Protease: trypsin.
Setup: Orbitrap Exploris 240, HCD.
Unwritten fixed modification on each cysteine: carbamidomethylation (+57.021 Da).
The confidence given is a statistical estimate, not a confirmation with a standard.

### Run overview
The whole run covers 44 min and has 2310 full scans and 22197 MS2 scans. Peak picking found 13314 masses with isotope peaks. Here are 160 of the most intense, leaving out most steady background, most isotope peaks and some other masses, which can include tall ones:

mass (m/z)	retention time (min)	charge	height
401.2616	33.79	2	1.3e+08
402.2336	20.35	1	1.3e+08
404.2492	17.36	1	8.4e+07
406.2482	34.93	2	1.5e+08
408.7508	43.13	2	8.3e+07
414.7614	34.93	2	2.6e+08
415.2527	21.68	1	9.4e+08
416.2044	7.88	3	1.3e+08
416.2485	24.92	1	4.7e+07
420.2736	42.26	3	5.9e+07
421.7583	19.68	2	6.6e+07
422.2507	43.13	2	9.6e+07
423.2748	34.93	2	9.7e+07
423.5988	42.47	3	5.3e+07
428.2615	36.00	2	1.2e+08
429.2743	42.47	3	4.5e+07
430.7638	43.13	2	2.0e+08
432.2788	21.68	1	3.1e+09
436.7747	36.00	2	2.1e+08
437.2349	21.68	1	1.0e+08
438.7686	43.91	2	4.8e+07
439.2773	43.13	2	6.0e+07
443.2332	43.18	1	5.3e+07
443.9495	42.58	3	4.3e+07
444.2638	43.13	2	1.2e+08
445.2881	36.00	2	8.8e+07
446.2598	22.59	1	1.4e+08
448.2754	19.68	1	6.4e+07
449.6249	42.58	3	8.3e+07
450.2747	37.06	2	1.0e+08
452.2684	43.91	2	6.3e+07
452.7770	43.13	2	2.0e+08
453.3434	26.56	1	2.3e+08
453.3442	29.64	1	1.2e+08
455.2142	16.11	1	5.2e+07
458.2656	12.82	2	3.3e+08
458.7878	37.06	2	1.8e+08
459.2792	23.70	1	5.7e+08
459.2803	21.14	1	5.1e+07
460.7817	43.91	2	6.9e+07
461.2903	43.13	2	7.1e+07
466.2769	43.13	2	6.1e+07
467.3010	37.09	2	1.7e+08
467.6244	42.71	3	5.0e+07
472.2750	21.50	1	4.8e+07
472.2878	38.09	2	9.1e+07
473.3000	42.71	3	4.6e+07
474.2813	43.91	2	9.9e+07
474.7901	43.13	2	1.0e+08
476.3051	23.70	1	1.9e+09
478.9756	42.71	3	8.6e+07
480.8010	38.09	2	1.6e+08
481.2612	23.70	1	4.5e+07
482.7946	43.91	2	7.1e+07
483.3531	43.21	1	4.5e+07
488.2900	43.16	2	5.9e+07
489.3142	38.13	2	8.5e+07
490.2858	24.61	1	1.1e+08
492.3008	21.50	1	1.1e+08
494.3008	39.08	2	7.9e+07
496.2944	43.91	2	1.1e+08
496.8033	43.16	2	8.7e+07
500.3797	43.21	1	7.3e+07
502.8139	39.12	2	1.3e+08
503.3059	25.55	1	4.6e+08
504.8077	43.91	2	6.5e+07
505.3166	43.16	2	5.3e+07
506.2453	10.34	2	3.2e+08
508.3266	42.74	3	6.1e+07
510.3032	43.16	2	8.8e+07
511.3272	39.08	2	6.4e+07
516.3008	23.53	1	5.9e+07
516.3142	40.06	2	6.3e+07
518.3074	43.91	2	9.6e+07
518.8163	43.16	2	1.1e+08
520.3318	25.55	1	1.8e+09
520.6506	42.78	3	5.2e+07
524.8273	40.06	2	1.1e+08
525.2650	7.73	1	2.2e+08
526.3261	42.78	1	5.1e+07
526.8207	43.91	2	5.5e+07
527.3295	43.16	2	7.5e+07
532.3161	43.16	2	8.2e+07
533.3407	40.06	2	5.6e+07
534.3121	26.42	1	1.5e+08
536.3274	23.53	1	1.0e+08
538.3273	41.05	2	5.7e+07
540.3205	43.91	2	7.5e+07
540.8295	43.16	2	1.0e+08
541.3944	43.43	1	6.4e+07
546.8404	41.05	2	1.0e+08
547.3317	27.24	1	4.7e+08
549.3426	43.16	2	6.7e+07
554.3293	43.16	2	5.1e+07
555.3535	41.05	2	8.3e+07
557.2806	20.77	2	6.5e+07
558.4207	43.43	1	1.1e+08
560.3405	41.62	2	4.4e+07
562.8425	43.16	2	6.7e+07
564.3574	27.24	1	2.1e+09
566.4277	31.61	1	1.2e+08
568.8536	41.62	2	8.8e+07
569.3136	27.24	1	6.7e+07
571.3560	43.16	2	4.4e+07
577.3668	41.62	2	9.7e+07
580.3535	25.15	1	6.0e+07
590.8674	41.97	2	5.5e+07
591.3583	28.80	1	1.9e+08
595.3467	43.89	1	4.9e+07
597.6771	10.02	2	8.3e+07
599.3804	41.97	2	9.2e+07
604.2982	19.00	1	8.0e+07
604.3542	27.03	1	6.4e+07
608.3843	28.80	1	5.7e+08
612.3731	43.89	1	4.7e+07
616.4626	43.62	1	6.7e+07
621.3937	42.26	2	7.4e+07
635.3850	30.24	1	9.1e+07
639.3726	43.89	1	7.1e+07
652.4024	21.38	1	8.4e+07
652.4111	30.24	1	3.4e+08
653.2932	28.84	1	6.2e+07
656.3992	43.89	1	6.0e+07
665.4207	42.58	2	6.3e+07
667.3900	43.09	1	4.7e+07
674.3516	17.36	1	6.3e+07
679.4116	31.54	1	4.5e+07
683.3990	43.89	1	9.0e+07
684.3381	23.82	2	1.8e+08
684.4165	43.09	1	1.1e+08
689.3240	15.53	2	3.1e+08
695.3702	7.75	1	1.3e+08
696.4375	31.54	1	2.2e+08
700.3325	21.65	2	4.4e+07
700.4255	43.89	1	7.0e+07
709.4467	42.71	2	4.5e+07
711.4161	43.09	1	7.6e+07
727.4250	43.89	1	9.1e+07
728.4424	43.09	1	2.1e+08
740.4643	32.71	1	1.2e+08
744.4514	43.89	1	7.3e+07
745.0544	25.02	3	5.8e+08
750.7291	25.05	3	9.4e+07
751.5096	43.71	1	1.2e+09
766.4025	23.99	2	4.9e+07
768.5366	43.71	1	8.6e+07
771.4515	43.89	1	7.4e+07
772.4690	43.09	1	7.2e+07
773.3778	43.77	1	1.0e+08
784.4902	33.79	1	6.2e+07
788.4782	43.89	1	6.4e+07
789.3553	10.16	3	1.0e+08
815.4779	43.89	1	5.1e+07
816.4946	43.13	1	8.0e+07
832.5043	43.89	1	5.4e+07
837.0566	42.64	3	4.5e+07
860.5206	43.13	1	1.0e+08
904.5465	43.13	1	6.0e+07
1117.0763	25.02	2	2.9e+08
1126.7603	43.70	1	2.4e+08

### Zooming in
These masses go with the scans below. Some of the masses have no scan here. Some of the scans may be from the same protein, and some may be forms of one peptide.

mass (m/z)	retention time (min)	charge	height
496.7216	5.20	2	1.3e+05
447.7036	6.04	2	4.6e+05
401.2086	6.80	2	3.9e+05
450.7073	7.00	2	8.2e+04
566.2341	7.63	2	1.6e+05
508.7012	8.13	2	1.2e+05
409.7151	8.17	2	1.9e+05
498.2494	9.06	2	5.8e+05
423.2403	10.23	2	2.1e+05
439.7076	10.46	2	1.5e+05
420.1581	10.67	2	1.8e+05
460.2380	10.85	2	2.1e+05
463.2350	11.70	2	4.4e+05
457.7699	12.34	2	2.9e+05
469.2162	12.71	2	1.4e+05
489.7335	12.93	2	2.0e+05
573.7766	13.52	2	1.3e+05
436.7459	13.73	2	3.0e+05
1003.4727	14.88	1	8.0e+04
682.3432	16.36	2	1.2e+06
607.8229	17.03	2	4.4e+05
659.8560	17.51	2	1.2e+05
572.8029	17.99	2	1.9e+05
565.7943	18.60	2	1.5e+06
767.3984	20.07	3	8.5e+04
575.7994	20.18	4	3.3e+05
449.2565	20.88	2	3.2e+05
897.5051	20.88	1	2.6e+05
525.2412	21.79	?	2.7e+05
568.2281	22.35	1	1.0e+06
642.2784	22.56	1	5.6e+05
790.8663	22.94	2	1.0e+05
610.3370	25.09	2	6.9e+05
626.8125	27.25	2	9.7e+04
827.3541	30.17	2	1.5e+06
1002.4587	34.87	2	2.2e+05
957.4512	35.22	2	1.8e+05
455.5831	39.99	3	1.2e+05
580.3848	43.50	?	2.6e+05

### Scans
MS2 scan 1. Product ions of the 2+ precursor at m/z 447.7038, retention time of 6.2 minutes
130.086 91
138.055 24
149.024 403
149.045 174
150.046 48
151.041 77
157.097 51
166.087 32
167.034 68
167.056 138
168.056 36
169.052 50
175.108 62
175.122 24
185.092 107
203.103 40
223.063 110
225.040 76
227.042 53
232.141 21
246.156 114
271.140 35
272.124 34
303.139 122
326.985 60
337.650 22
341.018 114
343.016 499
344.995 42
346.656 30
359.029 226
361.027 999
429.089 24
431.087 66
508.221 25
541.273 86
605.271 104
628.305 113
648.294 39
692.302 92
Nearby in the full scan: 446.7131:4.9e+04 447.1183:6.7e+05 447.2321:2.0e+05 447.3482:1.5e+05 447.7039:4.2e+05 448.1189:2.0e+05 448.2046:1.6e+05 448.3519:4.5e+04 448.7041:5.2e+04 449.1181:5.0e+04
Peptide matches:
* TTSPM(ox)DAR 0.99
Explained peaks: {"y2 +AR": 246.156, "y4 +M(ox)D": 508.221, "y5 +P": 605.271, "y5(2+)": 303.139, "y6 +S": 692.302, "y6(2+)": 346.656, "b2 +TT": 203.103, "y5-64": 541.273, "y5-64(2+)": 271.140, "y6-64": 628.305, "y6-18(2+)": 337.650, "b2-18": 185.092, "b3-18": 272.124, "a2": 175.108}

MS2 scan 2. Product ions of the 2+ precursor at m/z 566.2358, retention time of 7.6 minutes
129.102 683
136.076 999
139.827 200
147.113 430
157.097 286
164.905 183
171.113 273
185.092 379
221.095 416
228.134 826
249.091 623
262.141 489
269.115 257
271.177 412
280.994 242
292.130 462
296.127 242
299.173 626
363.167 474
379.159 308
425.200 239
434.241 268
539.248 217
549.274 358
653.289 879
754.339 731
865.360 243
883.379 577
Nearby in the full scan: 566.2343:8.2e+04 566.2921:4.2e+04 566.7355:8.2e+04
Peptide matches:
* M(ox)TETGGNYDK 0.99
Explained peaks: {"y1 +K": 147.113, "y2 +D": 262.141, "y3 +Y": 425.200, "y4 +N": 539.248, "y6 +GG": 653.289, "y7 +T": 754.339, "y8 +E": 883.379, "b2 +M(ox)T": 249.091, "y1-18": 129.102, "b2-64": 185.092, "a2": 221.095, "imm. Y": 136.076}

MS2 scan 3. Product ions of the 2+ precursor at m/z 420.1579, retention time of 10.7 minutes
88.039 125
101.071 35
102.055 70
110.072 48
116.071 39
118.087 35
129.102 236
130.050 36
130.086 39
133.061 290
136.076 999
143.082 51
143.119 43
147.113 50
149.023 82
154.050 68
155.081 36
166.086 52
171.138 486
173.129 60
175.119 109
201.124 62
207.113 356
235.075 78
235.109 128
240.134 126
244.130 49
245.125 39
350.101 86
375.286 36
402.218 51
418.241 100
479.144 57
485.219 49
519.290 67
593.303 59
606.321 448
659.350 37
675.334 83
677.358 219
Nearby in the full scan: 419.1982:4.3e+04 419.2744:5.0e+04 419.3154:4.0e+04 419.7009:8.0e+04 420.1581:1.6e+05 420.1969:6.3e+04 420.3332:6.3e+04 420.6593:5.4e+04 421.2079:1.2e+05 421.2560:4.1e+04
Peptide matches:
* SM(ox)DELDN 0.90
Explained peaks: {"y1 +N": 133.061, "b2 +SM(ox)": 235.075, "b3 +D": 350.101, "b4 +E": 479.144, "imm. D": 88.039, "imm. E": 102.055}

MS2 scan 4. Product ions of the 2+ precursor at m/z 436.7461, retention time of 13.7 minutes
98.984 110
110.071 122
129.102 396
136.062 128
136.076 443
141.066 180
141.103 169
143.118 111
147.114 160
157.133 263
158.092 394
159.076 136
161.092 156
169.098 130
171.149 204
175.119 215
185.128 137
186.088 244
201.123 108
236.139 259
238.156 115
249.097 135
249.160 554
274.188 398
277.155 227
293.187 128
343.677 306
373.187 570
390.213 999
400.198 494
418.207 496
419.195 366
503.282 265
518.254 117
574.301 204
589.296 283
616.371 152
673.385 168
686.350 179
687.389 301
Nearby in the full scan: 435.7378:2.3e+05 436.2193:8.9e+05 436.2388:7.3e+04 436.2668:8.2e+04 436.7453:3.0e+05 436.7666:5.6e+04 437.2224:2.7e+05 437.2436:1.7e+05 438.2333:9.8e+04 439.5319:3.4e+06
Peptide matches:
* NAAILQDK 0.90
Explained peaks: {"y1 +K": 147.114, "y4 +LQD": 503.282, "y5 +I": 616.371, "b2 +NA": 186.088, "y1-18": 129.102, "a2": 158.092}

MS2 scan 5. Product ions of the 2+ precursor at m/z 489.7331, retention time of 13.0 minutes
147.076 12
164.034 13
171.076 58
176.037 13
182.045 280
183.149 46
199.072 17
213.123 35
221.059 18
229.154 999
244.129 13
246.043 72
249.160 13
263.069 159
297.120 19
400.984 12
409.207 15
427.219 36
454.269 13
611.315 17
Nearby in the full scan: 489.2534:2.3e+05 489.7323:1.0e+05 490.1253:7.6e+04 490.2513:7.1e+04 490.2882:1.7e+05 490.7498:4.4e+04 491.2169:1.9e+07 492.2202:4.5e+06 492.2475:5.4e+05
Peptide matches:
* (pyro)-QNAAPPAAQQ 0.90
Explained peaks: {"y1 +Q": 147.076, "y6": 611.315, "b3 +(pyro)-QNA": 297.120}

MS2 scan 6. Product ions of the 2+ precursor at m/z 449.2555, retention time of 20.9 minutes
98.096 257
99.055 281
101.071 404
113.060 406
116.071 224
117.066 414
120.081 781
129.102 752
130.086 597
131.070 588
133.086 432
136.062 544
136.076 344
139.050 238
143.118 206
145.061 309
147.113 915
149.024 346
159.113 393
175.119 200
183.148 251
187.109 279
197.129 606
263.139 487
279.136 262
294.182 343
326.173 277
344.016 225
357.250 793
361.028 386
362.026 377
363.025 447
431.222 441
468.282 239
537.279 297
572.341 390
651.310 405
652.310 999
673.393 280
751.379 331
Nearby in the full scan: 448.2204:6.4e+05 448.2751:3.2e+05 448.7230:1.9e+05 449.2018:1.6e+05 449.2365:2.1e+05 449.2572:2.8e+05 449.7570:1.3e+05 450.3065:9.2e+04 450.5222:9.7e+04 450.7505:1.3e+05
Peptide matches:
* (pyro)-QLTSQPIK 0.99
Explained peaks: {"y1 +K": 147.113, "y3 +PI": 357.250, "y5 +SQ": 572.341, "y6 +T": 673.393, "b3 +(pyro)-QLT": 326.173, "y1-18": 129.102, "y1-17": 130.086, "y4-17": 468.282, "a2": 197.129, "imm. Q": 101.071}

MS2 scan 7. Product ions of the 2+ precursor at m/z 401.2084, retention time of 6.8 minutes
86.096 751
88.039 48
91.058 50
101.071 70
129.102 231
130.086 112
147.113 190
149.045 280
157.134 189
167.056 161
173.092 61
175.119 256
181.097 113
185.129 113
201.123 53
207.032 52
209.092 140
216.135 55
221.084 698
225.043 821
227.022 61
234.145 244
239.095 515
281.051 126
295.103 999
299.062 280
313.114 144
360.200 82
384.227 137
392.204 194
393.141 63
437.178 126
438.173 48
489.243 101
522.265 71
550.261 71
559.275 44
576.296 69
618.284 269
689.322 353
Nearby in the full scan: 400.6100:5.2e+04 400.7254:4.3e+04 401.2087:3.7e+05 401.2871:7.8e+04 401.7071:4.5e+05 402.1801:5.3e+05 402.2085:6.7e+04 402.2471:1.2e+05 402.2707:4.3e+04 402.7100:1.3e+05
Peptide matches:
* QPDNISK 0.98
Explained peaks: {"y1 +K": 147.113, "y2 +S": 234.145, "y5 +DNI": 576.296, "y1-18": 129.102, "y1-17": 130.086, "y2-18": 216.135, "y5-17": 559.275, "b2-17": 209.092, "b4-18": 437.178, "b5-18": 550.261, "a1": 101.071, "p-18(2+)": 392.204, "imm. L/I": 86.096, "imm. D": 88.039}

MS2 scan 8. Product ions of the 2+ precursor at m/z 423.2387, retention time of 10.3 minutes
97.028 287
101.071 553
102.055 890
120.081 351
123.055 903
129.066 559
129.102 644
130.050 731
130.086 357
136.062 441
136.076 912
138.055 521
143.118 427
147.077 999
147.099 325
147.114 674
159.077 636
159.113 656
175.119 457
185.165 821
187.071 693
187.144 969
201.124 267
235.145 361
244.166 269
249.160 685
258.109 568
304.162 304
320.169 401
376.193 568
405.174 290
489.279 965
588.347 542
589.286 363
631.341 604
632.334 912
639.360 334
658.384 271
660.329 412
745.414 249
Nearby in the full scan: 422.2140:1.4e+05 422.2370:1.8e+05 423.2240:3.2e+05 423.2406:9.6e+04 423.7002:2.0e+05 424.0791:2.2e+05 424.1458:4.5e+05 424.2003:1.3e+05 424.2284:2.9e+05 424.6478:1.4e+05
Peptide matches:
* TLEQAGVK 0.90
Explained peaks: {"y1 +K": 147.114, "y6": 631.341, "y1-18": 129.102, "y1-17": 130.086, "a2": 187.144, "imm. Q": 101.071, "imm. E": 102.055}

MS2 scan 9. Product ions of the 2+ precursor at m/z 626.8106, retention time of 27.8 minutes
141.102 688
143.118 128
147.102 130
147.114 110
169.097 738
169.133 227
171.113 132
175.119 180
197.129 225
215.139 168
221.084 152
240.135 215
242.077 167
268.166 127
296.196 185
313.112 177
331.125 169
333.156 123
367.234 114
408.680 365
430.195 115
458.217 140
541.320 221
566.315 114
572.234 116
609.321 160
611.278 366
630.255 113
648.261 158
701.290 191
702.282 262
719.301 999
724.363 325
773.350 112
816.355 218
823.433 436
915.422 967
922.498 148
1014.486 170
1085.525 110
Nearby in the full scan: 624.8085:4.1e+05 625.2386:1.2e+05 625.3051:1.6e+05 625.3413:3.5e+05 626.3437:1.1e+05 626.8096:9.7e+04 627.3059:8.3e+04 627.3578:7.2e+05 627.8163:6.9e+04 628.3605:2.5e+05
Peptide matches:
* DGSAVVLGYTDR 0.90
Explained peaks: {"y1 +R": 175.119, "y5": 611.278, "y6 +L": 724.363, "y7 +V": 823.433, "y8 +V": 922.498, "b4": 331.125, "b5 +V": 430.195, "b3-18": 242.077, "b4-18": 313.112}

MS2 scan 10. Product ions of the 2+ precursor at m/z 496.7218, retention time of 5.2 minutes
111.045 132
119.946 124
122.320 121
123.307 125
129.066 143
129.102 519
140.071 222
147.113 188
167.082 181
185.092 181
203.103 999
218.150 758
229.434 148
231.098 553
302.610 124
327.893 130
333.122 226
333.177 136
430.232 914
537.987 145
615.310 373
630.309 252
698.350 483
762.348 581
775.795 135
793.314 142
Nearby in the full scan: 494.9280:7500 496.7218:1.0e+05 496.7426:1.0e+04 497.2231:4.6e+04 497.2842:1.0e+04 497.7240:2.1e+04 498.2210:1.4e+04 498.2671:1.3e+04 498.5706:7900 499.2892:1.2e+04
Peptide matches:
* TEM(ox)GQPDAK 0.99
Explained peaks: {"y1 +K": 147.113, "y2 +A": 218.150, "y3 +D": 333.177, "y4 +P": 430.232, "y6 +GQ": 615.310, "y7 +M(ox)": 762.348, "b2 +TE": 231.098, "y1-18": 129.102, "y7-64": 698.350, "a2": 203.103, "int M(ox)GQ": 333.122}

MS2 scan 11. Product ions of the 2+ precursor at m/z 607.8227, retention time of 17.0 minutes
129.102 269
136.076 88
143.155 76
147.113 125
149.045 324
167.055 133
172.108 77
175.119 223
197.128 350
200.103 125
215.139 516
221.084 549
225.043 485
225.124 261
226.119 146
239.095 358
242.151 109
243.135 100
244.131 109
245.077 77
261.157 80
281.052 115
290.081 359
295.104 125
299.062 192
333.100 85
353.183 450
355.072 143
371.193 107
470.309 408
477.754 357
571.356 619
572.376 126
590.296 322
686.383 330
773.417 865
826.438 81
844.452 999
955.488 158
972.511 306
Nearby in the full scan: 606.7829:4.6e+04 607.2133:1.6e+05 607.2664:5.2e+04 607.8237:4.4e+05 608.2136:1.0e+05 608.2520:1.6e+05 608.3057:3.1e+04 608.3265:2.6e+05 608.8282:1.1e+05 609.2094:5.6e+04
Peptide matches:
* ELQASDTPVVR 0.99
Explained peaks: {"y1 +R": 175.119, "y4 +PVV": 470.309, "y5 +T": 571.356, "y6 +D": 686.383, "y7 +S": 773.417, "y8 +A": 844.452, "y9 +Q": 972.511, "b2 +EL": 243.135, "b3 +Q": 371.193, "y8-18": 826.438, "y9-17": 955.488, "y9-18(2+)": 477.754, "b2-18": 225.124, "b3-18": 353.183, "a2": 215.139, "int QA-28": 172.108, "int PV": 197.128, "int QA": 200.103, "int LQ": 242.151}

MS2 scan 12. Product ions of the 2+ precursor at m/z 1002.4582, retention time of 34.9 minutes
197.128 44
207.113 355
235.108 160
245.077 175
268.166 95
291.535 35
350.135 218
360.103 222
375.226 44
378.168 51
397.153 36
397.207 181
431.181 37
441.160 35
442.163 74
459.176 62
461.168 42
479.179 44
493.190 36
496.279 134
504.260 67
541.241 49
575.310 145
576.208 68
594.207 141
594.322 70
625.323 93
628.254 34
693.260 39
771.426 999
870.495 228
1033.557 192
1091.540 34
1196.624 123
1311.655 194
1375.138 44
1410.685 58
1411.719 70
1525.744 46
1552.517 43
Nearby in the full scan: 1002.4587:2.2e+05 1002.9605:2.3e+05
Peptide matches:
* SFDEDVDYYVPVAEVEK 0.99
Explained peaks: {"y3 +VEK": 375.226, "y4 +E": 504.260, "y5 +A": 575.310, "y7 +PV": 771.426, "y8 +V": 870.495, "y9 +Y": 1033.557, "y10 +Y": 1196.624, "y11 +D": 1311.655, "y13 +DV": 1525.744, "b2 +SF": 235.108, "b3 +D": 350.135, "b4 +E": 479.179, "b5 +D": 594.207, "b4-18": 461.168, "a2": 207.113, "int VP": 197.128, "int DE": 245.077, "int PVA": 268.166, "int DED": 360.103, "int VDY": 378.168, "int PVAE": 397.207, "int DYY": 442.163, "int DEDV": 459.176, "int DVDY": 493.190, "int PVAEV": 496.279, "int PVAEVE": 625.323}

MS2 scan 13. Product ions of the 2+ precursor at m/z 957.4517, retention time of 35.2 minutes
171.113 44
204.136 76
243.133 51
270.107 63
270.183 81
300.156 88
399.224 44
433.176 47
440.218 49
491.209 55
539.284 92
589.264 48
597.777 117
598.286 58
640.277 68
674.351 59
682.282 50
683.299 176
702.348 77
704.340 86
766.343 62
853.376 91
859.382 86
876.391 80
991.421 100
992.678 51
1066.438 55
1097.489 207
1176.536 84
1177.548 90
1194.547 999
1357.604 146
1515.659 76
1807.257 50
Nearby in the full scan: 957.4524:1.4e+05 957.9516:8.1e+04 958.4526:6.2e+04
Peptide matches:
* VGLEGTYPPFSFQGDDGK 0.99
Explained peaks: {"y2 +GK": 204.136, "y5 +GDD": 491.209, "y7 +FQ": 766.343, "y8 +S": 853.376, "y10 +PF": 1097.489, "y11 +P": 1194.547, "y11(2+)": 597.777, "y12 +Y": 1357.604, "y14 +GT": 1515.659, "b3 +VGL": 270.183, "b4 +E": 399.224, "y11-18": 1176.536, "y11-17(2+)": 589.264, "b6-18": 539.284, "b7-18": 702.348, "int GL": 171.113, "int LE": 243.133, "int GLE": 300.156, "int PPFSFQ": 704.340, "y11-18+i": 1177.548}

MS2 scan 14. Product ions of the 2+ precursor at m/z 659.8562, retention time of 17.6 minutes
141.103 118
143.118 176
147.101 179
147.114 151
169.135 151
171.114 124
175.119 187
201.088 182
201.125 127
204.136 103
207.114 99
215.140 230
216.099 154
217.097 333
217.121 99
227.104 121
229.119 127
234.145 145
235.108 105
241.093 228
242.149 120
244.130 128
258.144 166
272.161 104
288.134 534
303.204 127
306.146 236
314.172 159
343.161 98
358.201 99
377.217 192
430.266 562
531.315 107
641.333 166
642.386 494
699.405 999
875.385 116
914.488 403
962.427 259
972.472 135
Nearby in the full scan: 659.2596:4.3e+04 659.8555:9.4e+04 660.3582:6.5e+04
Peptide matches:
* FSAVSQPATPVSK 0.99
Explained peaks: {"y1 +K": 147.114, "y2 +S": 234.145, "y4 +PV": 430.266, "y5 +T": 531.315, "y7 +PA": 699.405, "y9 +SQ": 914.488, "b2 +FS": 235.108, "b3 +A": 306.146, "y2-17": 217.121, "b2-18": 217.097, "b3-18": 288.134, "a2": 207.114, "int AV-28": 143.118, "int AV": 171.114, "int SQ": 216.099, "int SAV": 258.144}

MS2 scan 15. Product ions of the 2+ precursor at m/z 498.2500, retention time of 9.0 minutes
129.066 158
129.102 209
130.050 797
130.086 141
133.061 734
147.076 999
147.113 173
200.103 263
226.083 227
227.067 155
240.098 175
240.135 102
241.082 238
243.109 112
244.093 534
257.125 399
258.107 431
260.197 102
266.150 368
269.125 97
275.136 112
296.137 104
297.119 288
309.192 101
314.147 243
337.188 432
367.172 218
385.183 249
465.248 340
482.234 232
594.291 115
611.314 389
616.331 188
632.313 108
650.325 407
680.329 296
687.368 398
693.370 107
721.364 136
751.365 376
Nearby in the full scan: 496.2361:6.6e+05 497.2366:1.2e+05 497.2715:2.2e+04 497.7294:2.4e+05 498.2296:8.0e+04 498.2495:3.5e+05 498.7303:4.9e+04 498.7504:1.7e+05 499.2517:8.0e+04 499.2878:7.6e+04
Against scan 5, the neutral mass is about 17.03 Da heavier. The peaks in common include that scan's y1 and y6. Moved by the same mass: scan 5's b3 to 314.147.
Peptide matches:
* QNAAPPAAQQ 0.99
Explained peaks: {"y1 +Q": 147.076, "y2 +Q": 275.136, "y6": 611.314, "b2 +QN": 243.109, "b3 +A": 314.147, "b4 +A": 385.183, "b5 +P": 482.234, "b7 +PA": 650.325, "b8 +A": 721.364, "y1-18": 129.066, "y1-17": 130.050, "y2-18": 257.125, "y2-17": 258.107, "y6-17": 594.291, "b2-17": 226.083, "b3-18": 296.137, "b3-17": 297.119, "b4-18": 367.172, "b7-18": 632.313, "a8": 693.370, "int AQ": 200.103, "int AAP": 240.135, "int APP": 266.150, "int AAPP": 337.188, "int PPAAQ": 465.248}

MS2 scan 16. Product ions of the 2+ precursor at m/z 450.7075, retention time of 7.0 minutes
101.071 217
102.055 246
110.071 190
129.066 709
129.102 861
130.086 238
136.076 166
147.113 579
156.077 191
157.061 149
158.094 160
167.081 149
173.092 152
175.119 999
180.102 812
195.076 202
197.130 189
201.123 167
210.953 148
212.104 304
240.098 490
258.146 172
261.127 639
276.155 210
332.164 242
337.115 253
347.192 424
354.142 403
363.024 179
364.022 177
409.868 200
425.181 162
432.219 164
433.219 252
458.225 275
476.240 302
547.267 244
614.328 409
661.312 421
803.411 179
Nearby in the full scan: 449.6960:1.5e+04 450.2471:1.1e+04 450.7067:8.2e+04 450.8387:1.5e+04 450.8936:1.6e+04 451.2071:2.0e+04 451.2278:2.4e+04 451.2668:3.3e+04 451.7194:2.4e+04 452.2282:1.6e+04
Peptide matches:
* (pyro)-QQNAEAEK 0.99
Explained peaks: {"y1 +K": 147.113, "y2 +E": 276.155, "y3 +A": 347.192, "y4 +E": 476.240, "y5 +A": 547.267, "y6 +N": 661.312, "b2 +(pyro)-QQ": 240.098, "b3 +N": 354.142, "b4 +A": 425.181, "y1-18": 129.102, "y1-17": 130.086, "y2-18": 258.146, "y4-18": 458.225, "b3-17": 337.115, "a2": 212.104, "imm. Q": 101.071, "imm. E": 102.055}

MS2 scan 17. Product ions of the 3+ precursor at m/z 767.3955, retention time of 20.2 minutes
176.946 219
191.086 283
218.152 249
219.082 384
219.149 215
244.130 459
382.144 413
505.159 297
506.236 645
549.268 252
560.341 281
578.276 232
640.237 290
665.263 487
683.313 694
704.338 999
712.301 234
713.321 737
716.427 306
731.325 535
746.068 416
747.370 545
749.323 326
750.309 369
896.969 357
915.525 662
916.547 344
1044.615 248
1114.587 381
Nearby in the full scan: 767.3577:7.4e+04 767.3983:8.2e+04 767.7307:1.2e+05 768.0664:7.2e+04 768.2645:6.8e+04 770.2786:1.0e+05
Peptide matches:
* M(ox)AYKGSVDNGAFKAQGVQLTAK 0.90
Explained peaks: {"y2 +AK": 218.152, "y5 +QLT": 560.341, "y7 +GV": 716.427, "y9 +AQ": 915.525, "b2 +M(ox)A": 219.082, "b3 +Y": 382.144, "a2": 191.086, "p-64(3+)": 746.068, "int GSV": 244.130}

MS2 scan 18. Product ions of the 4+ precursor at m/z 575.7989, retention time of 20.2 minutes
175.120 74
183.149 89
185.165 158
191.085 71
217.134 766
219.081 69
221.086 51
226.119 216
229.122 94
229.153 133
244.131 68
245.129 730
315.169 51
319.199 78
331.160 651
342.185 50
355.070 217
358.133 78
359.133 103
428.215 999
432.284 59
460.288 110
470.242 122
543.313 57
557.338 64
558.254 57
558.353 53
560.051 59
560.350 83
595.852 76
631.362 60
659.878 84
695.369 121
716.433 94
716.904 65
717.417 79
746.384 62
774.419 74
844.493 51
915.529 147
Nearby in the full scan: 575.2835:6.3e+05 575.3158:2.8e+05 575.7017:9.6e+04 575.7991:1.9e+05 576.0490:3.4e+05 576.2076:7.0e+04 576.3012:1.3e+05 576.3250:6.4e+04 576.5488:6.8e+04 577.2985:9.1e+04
Same neutral mass as scan 17, at another charge and at about the same time. Shared peaks include that scan's b2, y7 and y9.
Peptide matches:
* M(ox)AYKGSVDNGAFKAQGVQLTAK 0.99
Explained peaks: {"y3 +TAK": 319.199, "y4 +L": 432.284, "y7 +GVQ": 716.433, "y8 +Q": 844.493, "y9 +A": 915.529, "y11(2+) +FK": 595.852, "y13(2+) +GA": 659.878, "y14(2+) +N": 716.904, "y15(2+) +D": 774.419, "b2 +M(ox)A": 219.081, "y5-17": 543.313, "a2": 191.085}

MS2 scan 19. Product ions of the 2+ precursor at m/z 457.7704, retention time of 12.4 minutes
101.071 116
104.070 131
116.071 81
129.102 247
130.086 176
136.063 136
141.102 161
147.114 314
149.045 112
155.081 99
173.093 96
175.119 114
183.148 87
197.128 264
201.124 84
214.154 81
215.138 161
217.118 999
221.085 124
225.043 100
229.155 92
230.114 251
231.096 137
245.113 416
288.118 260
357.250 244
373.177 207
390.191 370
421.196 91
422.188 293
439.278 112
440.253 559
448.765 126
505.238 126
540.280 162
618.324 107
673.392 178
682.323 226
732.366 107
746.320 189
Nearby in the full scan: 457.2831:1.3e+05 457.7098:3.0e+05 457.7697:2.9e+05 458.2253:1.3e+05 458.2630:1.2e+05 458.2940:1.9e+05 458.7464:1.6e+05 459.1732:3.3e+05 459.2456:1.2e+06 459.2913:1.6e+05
Compared with scan 6, this peptide measures about 17.03 Da heavier. The peaks in common include that scan's y1, y3 and y6.
Peptide matches:
* QLTSQPIK 0.90
Explained peaks: {"y1 +K": 147.114, "y3 +PI": 357.250, "y6 +TSQ": 673.392, "y1-18": 129.102, "y1-17": 130.086, "b5-18": 540.280, "a1": 101.071, "a2": 214.154, "p-18(2+)": 448.765}

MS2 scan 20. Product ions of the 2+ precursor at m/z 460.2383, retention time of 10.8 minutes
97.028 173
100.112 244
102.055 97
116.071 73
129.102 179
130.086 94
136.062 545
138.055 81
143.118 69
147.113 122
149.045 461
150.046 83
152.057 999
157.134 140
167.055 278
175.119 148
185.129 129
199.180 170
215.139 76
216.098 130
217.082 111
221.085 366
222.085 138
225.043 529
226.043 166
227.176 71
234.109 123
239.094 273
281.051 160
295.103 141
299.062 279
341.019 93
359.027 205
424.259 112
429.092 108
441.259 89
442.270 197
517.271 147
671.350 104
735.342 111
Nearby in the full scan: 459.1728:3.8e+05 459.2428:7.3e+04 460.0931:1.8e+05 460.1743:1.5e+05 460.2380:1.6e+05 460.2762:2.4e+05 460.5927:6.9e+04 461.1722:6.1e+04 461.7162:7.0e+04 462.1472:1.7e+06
Peptide matches:
* LAAM(ox)GVGER 0.90
Explained peaks: {"y1 +R": 175.119, "y5": 517.271, "y7 +AM(ox)": 735.342, "b2 +LA": 185.129, "y7-64": 671.350, "a2": 157.134, "imm. E": 102.055}

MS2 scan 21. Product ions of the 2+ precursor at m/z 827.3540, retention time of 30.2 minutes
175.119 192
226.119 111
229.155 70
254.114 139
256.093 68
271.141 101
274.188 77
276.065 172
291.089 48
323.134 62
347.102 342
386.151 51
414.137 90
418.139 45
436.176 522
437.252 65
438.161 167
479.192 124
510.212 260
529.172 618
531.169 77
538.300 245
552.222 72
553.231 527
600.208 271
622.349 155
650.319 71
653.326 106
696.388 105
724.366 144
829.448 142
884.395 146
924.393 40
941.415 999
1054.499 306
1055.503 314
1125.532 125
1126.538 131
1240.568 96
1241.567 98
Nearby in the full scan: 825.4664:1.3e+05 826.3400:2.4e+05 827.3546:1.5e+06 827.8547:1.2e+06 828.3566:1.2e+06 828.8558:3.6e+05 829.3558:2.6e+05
Peptide matches:
* (pyro)-QAACDALGCADTYVR 0.99
Explained peaks: {"y1 +R": 175.119, "y2 +V": 274.188, "y3 +Y": 437.252, "y4 +T": 538.300, "y5 +D": 653.326, "y6 +A": 724.366, "y7 +C": 884.395, "y8 +G": 941.415, "y9 +L": 1054.499, "y10 +A": 1125.532, "y11 +D": 1240.568, "b3 +(pyro)-QAA": 254.114, "b5 +CD": 529.172, "b6 +A": 600.208, "y8-17": 924.393, "a3": 226.119, "int CD": 276.065, "int ACD": 347.102, "int AACD": 418.139, "y9+i": 1055.503, "y10+i": 1126.538, "y11+i": 1241.567}

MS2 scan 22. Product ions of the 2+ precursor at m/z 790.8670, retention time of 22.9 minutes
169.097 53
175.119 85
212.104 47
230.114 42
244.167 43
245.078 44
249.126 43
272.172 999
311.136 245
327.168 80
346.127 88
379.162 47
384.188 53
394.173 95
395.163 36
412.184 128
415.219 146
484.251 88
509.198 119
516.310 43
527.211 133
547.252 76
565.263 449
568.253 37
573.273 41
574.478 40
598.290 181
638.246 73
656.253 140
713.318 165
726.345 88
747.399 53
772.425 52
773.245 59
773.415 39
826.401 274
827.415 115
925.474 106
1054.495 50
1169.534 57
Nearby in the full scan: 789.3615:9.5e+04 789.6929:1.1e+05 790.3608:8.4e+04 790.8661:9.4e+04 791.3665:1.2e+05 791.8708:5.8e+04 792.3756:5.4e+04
Peptide matches:
* (pyro)-QAQTDEVLDNPDPR 0.99
Explained peaks: {"y1 +R": 175.119, "y2 +P": 272.172, "y4 +PD": 484.251, "y5 +N": 598.290, "y6 +D": 713.318, "y7 +L": 826.401, "y8 +V": 925.474, "y10 +DE": 1169.534, "b3 +(pyro)-QAQ": 311.136, "b4 +T": 412.184, "b5 +D": 527.211, "b6 +E": 656.253, "y13-18(2+)": 726.345, "b4-18": 394.173, "b5-18": 509.198, "b6-18": 638.246, "a4": 384.188, "int NP": 212.104, "int QT": 230.114, "int DE": 245.078, "int TDE": 346.127}

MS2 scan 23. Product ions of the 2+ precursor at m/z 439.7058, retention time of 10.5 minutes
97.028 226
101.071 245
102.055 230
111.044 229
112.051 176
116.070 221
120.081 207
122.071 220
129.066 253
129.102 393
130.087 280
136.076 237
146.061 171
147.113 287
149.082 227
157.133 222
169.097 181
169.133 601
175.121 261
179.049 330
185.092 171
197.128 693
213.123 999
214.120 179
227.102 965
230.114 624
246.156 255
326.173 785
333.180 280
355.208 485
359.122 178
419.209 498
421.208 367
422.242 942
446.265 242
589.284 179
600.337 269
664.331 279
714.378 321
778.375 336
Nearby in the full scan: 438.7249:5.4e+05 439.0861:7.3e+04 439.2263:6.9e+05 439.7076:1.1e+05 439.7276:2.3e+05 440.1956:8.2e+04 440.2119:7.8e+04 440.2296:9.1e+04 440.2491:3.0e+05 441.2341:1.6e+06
Peptide matches:
* TTSPMDAR 0.90
Explained peaks: {"y1 +R": 175.121, "y2 +A": 246.156, "y5 +PMD": 589.284, "b2-18": 185.092}

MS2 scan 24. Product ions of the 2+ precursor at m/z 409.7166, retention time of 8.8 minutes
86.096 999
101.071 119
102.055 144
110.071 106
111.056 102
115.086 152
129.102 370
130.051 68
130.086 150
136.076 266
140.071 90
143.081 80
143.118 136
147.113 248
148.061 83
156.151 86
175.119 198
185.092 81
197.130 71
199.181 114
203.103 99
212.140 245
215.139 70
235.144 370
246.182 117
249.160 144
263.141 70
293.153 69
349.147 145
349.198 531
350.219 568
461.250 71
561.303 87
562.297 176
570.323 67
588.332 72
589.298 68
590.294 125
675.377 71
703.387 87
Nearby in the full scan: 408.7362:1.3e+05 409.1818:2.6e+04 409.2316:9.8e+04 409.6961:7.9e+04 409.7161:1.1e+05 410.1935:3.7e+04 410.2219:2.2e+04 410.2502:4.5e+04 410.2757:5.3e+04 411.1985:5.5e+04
Peptide matches:
* ETQVDVK 0.75
Explained peaks: {"y1 +K": 147.113, "y2 +V": 246.182, "y5 +QVD": 588.332, "y1-18": 129.102, "y1-17": 130.086, "y5-18": 570.323, "a1": 102.055, "a2": 203.103, "imm. Q": 101.071}

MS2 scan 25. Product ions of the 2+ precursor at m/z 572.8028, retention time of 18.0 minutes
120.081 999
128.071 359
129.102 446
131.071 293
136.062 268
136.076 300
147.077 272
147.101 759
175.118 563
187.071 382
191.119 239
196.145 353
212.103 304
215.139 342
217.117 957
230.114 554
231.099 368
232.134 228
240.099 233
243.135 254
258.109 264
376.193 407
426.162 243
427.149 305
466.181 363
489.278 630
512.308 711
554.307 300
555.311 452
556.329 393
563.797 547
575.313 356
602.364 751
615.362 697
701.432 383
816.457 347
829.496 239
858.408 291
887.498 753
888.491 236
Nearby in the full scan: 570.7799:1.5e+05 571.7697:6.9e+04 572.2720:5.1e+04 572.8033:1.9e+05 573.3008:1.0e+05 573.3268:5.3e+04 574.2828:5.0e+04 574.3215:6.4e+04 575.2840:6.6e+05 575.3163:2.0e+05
Peptide matches:
* QEADVIISNR 0.99
Explained peaks: {"y1 +R": 175.118, "y3 +SN": 376.193, "y4 +I": 489.278, "y5 +I": 602.364, "y6 +V": 701.432, "y7 +D": 816.457, "y8 +A": 887.498, "b2 +QE": 258.109, "b2-18": 240.099, "b4-18": 426.162, "b4-17": 427.149, "a2": 230.114, "p-18(2+)": 563.797}

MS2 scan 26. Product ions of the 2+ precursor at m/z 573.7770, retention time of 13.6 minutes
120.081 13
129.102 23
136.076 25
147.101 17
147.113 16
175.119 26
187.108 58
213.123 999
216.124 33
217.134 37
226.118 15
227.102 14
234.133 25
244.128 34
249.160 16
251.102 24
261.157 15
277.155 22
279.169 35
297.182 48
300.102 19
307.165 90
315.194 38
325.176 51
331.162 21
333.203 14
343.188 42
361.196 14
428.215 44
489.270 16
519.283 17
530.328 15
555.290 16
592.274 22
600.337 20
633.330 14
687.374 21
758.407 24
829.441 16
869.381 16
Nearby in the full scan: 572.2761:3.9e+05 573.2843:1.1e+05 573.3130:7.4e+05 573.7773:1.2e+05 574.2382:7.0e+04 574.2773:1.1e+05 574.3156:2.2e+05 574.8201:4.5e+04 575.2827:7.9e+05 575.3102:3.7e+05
Peptide matches:
* EGMAASPEGVAK 0.90
Explained peaks: {"y1 +K": 147.113, "y6": 600.337, "y7 +S": 687.374, "y8 +A": 758.407, "y9 +A": 829.441, "y1-18": 129.102, "b3-18": 300.102}

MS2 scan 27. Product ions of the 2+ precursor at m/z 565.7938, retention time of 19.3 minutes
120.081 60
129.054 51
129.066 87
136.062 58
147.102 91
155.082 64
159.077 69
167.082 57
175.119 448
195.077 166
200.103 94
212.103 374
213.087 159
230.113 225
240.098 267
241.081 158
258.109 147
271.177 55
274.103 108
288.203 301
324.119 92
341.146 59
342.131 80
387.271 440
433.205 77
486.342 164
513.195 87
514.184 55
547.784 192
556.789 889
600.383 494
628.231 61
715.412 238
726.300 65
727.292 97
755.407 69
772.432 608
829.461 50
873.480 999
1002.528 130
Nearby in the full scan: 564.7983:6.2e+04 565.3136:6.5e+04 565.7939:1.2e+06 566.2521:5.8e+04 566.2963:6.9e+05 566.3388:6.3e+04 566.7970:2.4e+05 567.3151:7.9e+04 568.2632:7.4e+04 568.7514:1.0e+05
Peptide matches:
* QETGDNVVIR 0.99
Explained peaks: {"y1 +R": 175.119, "y2 +I": 288.203, "y3 +V": 387.271, "y4 +V": 486.342, "y5 +N": 600.383, "y6 +D": 715.412, "y7 +G": 772.432, "y8 +T": 873.480, "y9 +E": 1002.528, "b2 +QE": 258.109, "y2-17": 271.177, "y7-17": 755.407, "b2-18": 240.098, "b2-17": 241.081, "b3-18": 341.146, "b3-17": 342.131, "b5-18": 513.195, "b5-17": 514.184, "b7-18": 726.300, "b7-17": 727.292, "a2": 230.113, "p-18(2+)": 556.789, "int TG": 159.077, "int TGD": 274.103}

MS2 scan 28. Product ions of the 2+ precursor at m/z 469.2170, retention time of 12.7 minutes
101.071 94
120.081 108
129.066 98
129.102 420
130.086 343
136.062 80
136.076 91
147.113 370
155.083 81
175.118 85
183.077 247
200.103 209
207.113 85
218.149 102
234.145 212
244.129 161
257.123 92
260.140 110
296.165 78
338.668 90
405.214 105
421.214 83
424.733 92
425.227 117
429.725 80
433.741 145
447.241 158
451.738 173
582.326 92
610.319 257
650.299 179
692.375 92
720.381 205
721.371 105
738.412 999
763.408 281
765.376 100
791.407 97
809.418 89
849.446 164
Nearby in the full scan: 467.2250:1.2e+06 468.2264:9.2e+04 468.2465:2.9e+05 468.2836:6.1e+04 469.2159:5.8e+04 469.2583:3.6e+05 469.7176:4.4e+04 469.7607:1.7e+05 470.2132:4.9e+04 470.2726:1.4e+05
Peptide matches:
* TWASETDK 0.90
Explained peaks: {"y1 +K": 147.113, "y6": 650.299, "y1-18": 129.102, "y1-17": 130.086, "y2-18": 244.129, "a2": 260.140}

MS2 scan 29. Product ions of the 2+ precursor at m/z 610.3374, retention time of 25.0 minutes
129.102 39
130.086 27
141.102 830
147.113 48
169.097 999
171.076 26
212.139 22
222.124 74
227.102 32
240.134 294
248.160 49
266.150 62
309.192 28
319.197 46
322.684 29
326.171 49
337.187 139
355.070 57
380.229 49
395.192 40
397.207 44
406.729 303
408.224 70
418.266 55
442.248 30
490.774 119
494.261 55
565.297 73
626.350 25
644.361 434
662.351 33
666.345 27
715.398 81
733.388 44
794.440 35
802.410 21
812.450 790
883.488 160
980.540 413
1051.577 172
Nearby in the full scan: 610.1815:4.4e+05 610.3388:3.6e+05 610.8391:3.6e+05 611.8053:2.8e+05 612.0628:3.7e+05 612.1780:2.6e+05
Peptide matches:
* APAPAPAPEVATK 0.99
Explained peaks: {"y1 +K": 147.113, "y2 +T": 248.160, "y3 +A": 319.197, "y4 +V": 418.266, "y6 +PE": 644.361, "y6(2+)": 322.684, "y7 +A": 715.398, "y8 +P": 812.450, "y8(2+)": 406.729, "y9 +A": 883.488, "y9(2+)": 442.248, "y10 +P": 980.540, "y10(2+)": 490.774, "y11 +A": 1051.577, "b2 +AP": 169.097, "b3 +A": 240.134, "b4 +P": 337.187, "b5 +A": 408.224, "b9": 802.410, "y1-18": 129.102, "y1-17": 130.086, "y6-18": 626.350, "y8-18": 794.440, "b3-18": 222.124, "a2": 141.102, "a3": 212.139, "a4": 309.192, "a5": 380.229, "int PE": 227.102, "int PAP": 266.150, "int PEV": 326.171, "int PAPE": 395.192, "int APEV": 397.207, "int PAPEV": 494.261, "int PAPEVA": 565.297}

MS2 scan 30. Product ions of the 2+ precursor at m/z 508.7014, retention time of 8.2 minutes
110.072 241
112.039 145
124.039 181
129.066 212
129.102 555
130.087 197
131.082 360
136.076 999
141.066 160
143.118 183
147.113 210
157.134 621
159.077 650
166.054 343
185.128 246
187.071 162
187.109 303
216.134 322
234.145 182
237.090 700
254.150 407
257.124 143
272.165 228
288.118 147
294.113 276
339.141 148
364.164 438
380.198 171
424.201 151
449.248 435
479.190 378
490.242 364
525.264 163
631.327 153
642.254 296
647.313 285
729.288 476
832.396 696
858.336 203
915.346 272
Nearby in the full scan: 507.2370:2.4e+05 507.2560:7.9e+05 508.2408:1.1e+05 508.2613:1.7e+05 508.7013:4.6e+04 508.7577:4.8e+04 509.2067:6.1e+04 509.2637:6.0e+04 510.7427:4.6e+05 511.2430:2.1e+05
Peptide matches:
* TGESYDCGK 0.99
Explained peaks: {"y1 +K": 147.113, "y3 +CG": 364.164, "y4 +D": 479.190, "y5 +Y": 642.254, "y6 +S": 729.288, "y7 +E": 858.336, "y8 +G": 915.346, "b2 +TG": 159.077, "b3 +E": 288.118, "y1-18": 129.102, "y1-17": 130.087, "y2-17": 187.109, "b2-18": 141.066, "a2": 131.082, "imm. Y": 136.076}

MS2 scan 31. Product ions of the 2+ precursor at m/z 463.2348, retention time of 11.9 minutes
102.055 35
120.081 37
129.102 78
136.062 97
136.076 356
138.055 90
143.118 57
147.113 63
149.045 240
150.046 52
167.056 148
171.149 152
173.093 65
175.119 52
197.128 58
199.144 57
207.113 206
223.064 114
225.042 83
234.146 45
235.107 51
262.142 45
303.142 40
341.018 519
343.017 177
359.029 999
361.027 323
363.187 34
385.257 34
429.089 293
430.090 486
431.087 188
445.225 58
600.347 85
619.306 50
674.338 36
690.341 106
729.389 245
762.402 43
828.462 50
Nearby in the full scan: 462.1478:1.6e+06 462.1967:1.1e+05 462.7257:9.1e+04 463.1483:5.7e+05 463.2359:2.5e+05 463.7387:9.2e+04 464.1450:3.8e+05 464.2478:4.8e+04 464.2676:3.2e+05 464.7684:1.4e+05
Peptide matches:
* YAQSLTDK 0.80
Explained peaks: {"y1 +K": 147.113, "y2 +D": 262.142, "y3 +T": 363.187, "y7": 762.402, "b2 +YA": 235.107, "y1-18": 129.102, "y6-17": 674.338, "a2": 207.113, "imm. Y": 136.076}

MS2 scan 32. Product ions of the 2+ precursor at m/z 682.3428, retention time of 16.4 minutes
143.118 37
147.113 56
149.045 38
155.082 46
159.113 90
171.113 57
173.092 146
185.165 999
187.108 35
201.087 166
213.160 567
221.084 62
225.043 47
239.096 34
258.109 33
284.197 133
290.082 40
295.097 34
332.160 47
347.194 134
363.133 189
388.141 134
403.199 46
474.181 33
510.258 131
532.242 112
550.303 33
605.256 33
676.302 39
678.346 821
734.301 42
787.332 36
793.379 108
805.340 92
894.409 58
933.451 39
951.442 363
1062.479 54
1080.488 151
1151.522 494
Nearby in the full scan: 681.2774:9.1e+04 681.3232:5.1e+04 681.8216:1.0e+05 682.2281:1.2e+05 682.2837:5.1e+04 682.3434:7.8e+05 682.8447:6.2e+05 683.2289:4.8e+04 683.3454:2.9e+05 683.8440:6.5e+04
Peptide matches:
* LVAEGTDPAYAEK 0.99
Explained peaks: {"y1 +K": 147.113, "y3 +AE": 347.194, "y4 +Y": 510.258, "y6 +PA": 678.346, "y7 +D": 793.379, "y9 +GT": 951.442, "y10 +E": 1080.488, "y11 +A": 1151.522, "b2 +LV": 213.160, "b3 +A": 284.197, "y10-18": 1062.479, "a2": 185.165, "int VA-28": 143.118, "int VA": 171.113, "int AE-28": 173.092, "int AE": 201.087, "int AEG": 258.109, "int PAY": 332.160, "int PAYA": 403.199, "int PAYAE": 532.242}

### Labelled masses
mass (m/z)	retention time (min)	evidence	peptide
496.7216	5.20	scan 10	TEM(ox)GQPDAK
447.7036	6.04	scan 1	TTSPM(ox)DAR
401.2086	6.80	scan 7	QPDNISK
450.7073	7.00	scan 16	(pyro)-QQNAEAEK
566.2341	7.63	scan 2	M(ox)TETGGNYDK
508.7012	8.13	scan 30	TGESYDCGK
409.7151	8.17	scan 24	ETQVDVK (uncertain)
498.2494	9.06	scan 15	QNAAPPAAQQ
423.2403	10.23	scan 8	TLEQAGVK
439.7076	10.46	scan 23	TTSPMDAR
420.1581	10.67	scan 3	SM(ox)DELDN
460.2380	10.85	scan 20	LAAM(ox)GVGER
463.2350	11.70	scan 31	YAQSLTDK (uncertain)
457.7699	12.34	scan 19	QLTSQPIK
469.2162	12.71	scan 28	TWASETDK
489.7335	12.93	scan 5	(pyro)-QNAAPPAAQQ
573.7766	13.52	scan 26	EGMAASPEGVAK
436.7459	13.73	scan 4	NAAILQDK
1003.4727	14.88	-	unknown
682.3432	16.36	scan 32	LVAEGTDPAYAEK
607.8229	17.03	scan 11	ELQASDTPVVR
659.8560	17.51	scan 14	FSAVSQPATPVSK
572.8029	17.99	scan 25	QEADVIISNR
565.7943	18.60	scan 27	QETGDNVVIR
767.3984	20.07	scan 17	M(ox)AYKGSVDNGAFKAQGVQLTAK
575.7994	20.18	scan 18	M(ox)AYKGSVDNGAFKAQGVQLTAK
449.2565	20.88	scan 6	(pyro)-QLTSQPIK
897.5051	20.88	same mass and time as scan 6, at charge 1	(pyro)-QLTSQPIK
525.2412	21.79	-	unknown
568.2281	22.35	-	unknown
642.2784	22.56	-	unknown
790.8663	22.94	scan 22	(pyro)-QAQTDEVLDNPDPR
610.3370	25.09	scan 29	APAPAPAPEVATK
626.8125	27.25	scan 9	DGSAVVLGYTDR
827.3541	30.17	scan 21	(pyro)-QAACDALGCADTYVR
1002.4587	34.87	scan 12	SFDEDVDYYVPVAEVEK
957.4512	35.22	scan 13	VGLEGTYPPFSFQGDDGK
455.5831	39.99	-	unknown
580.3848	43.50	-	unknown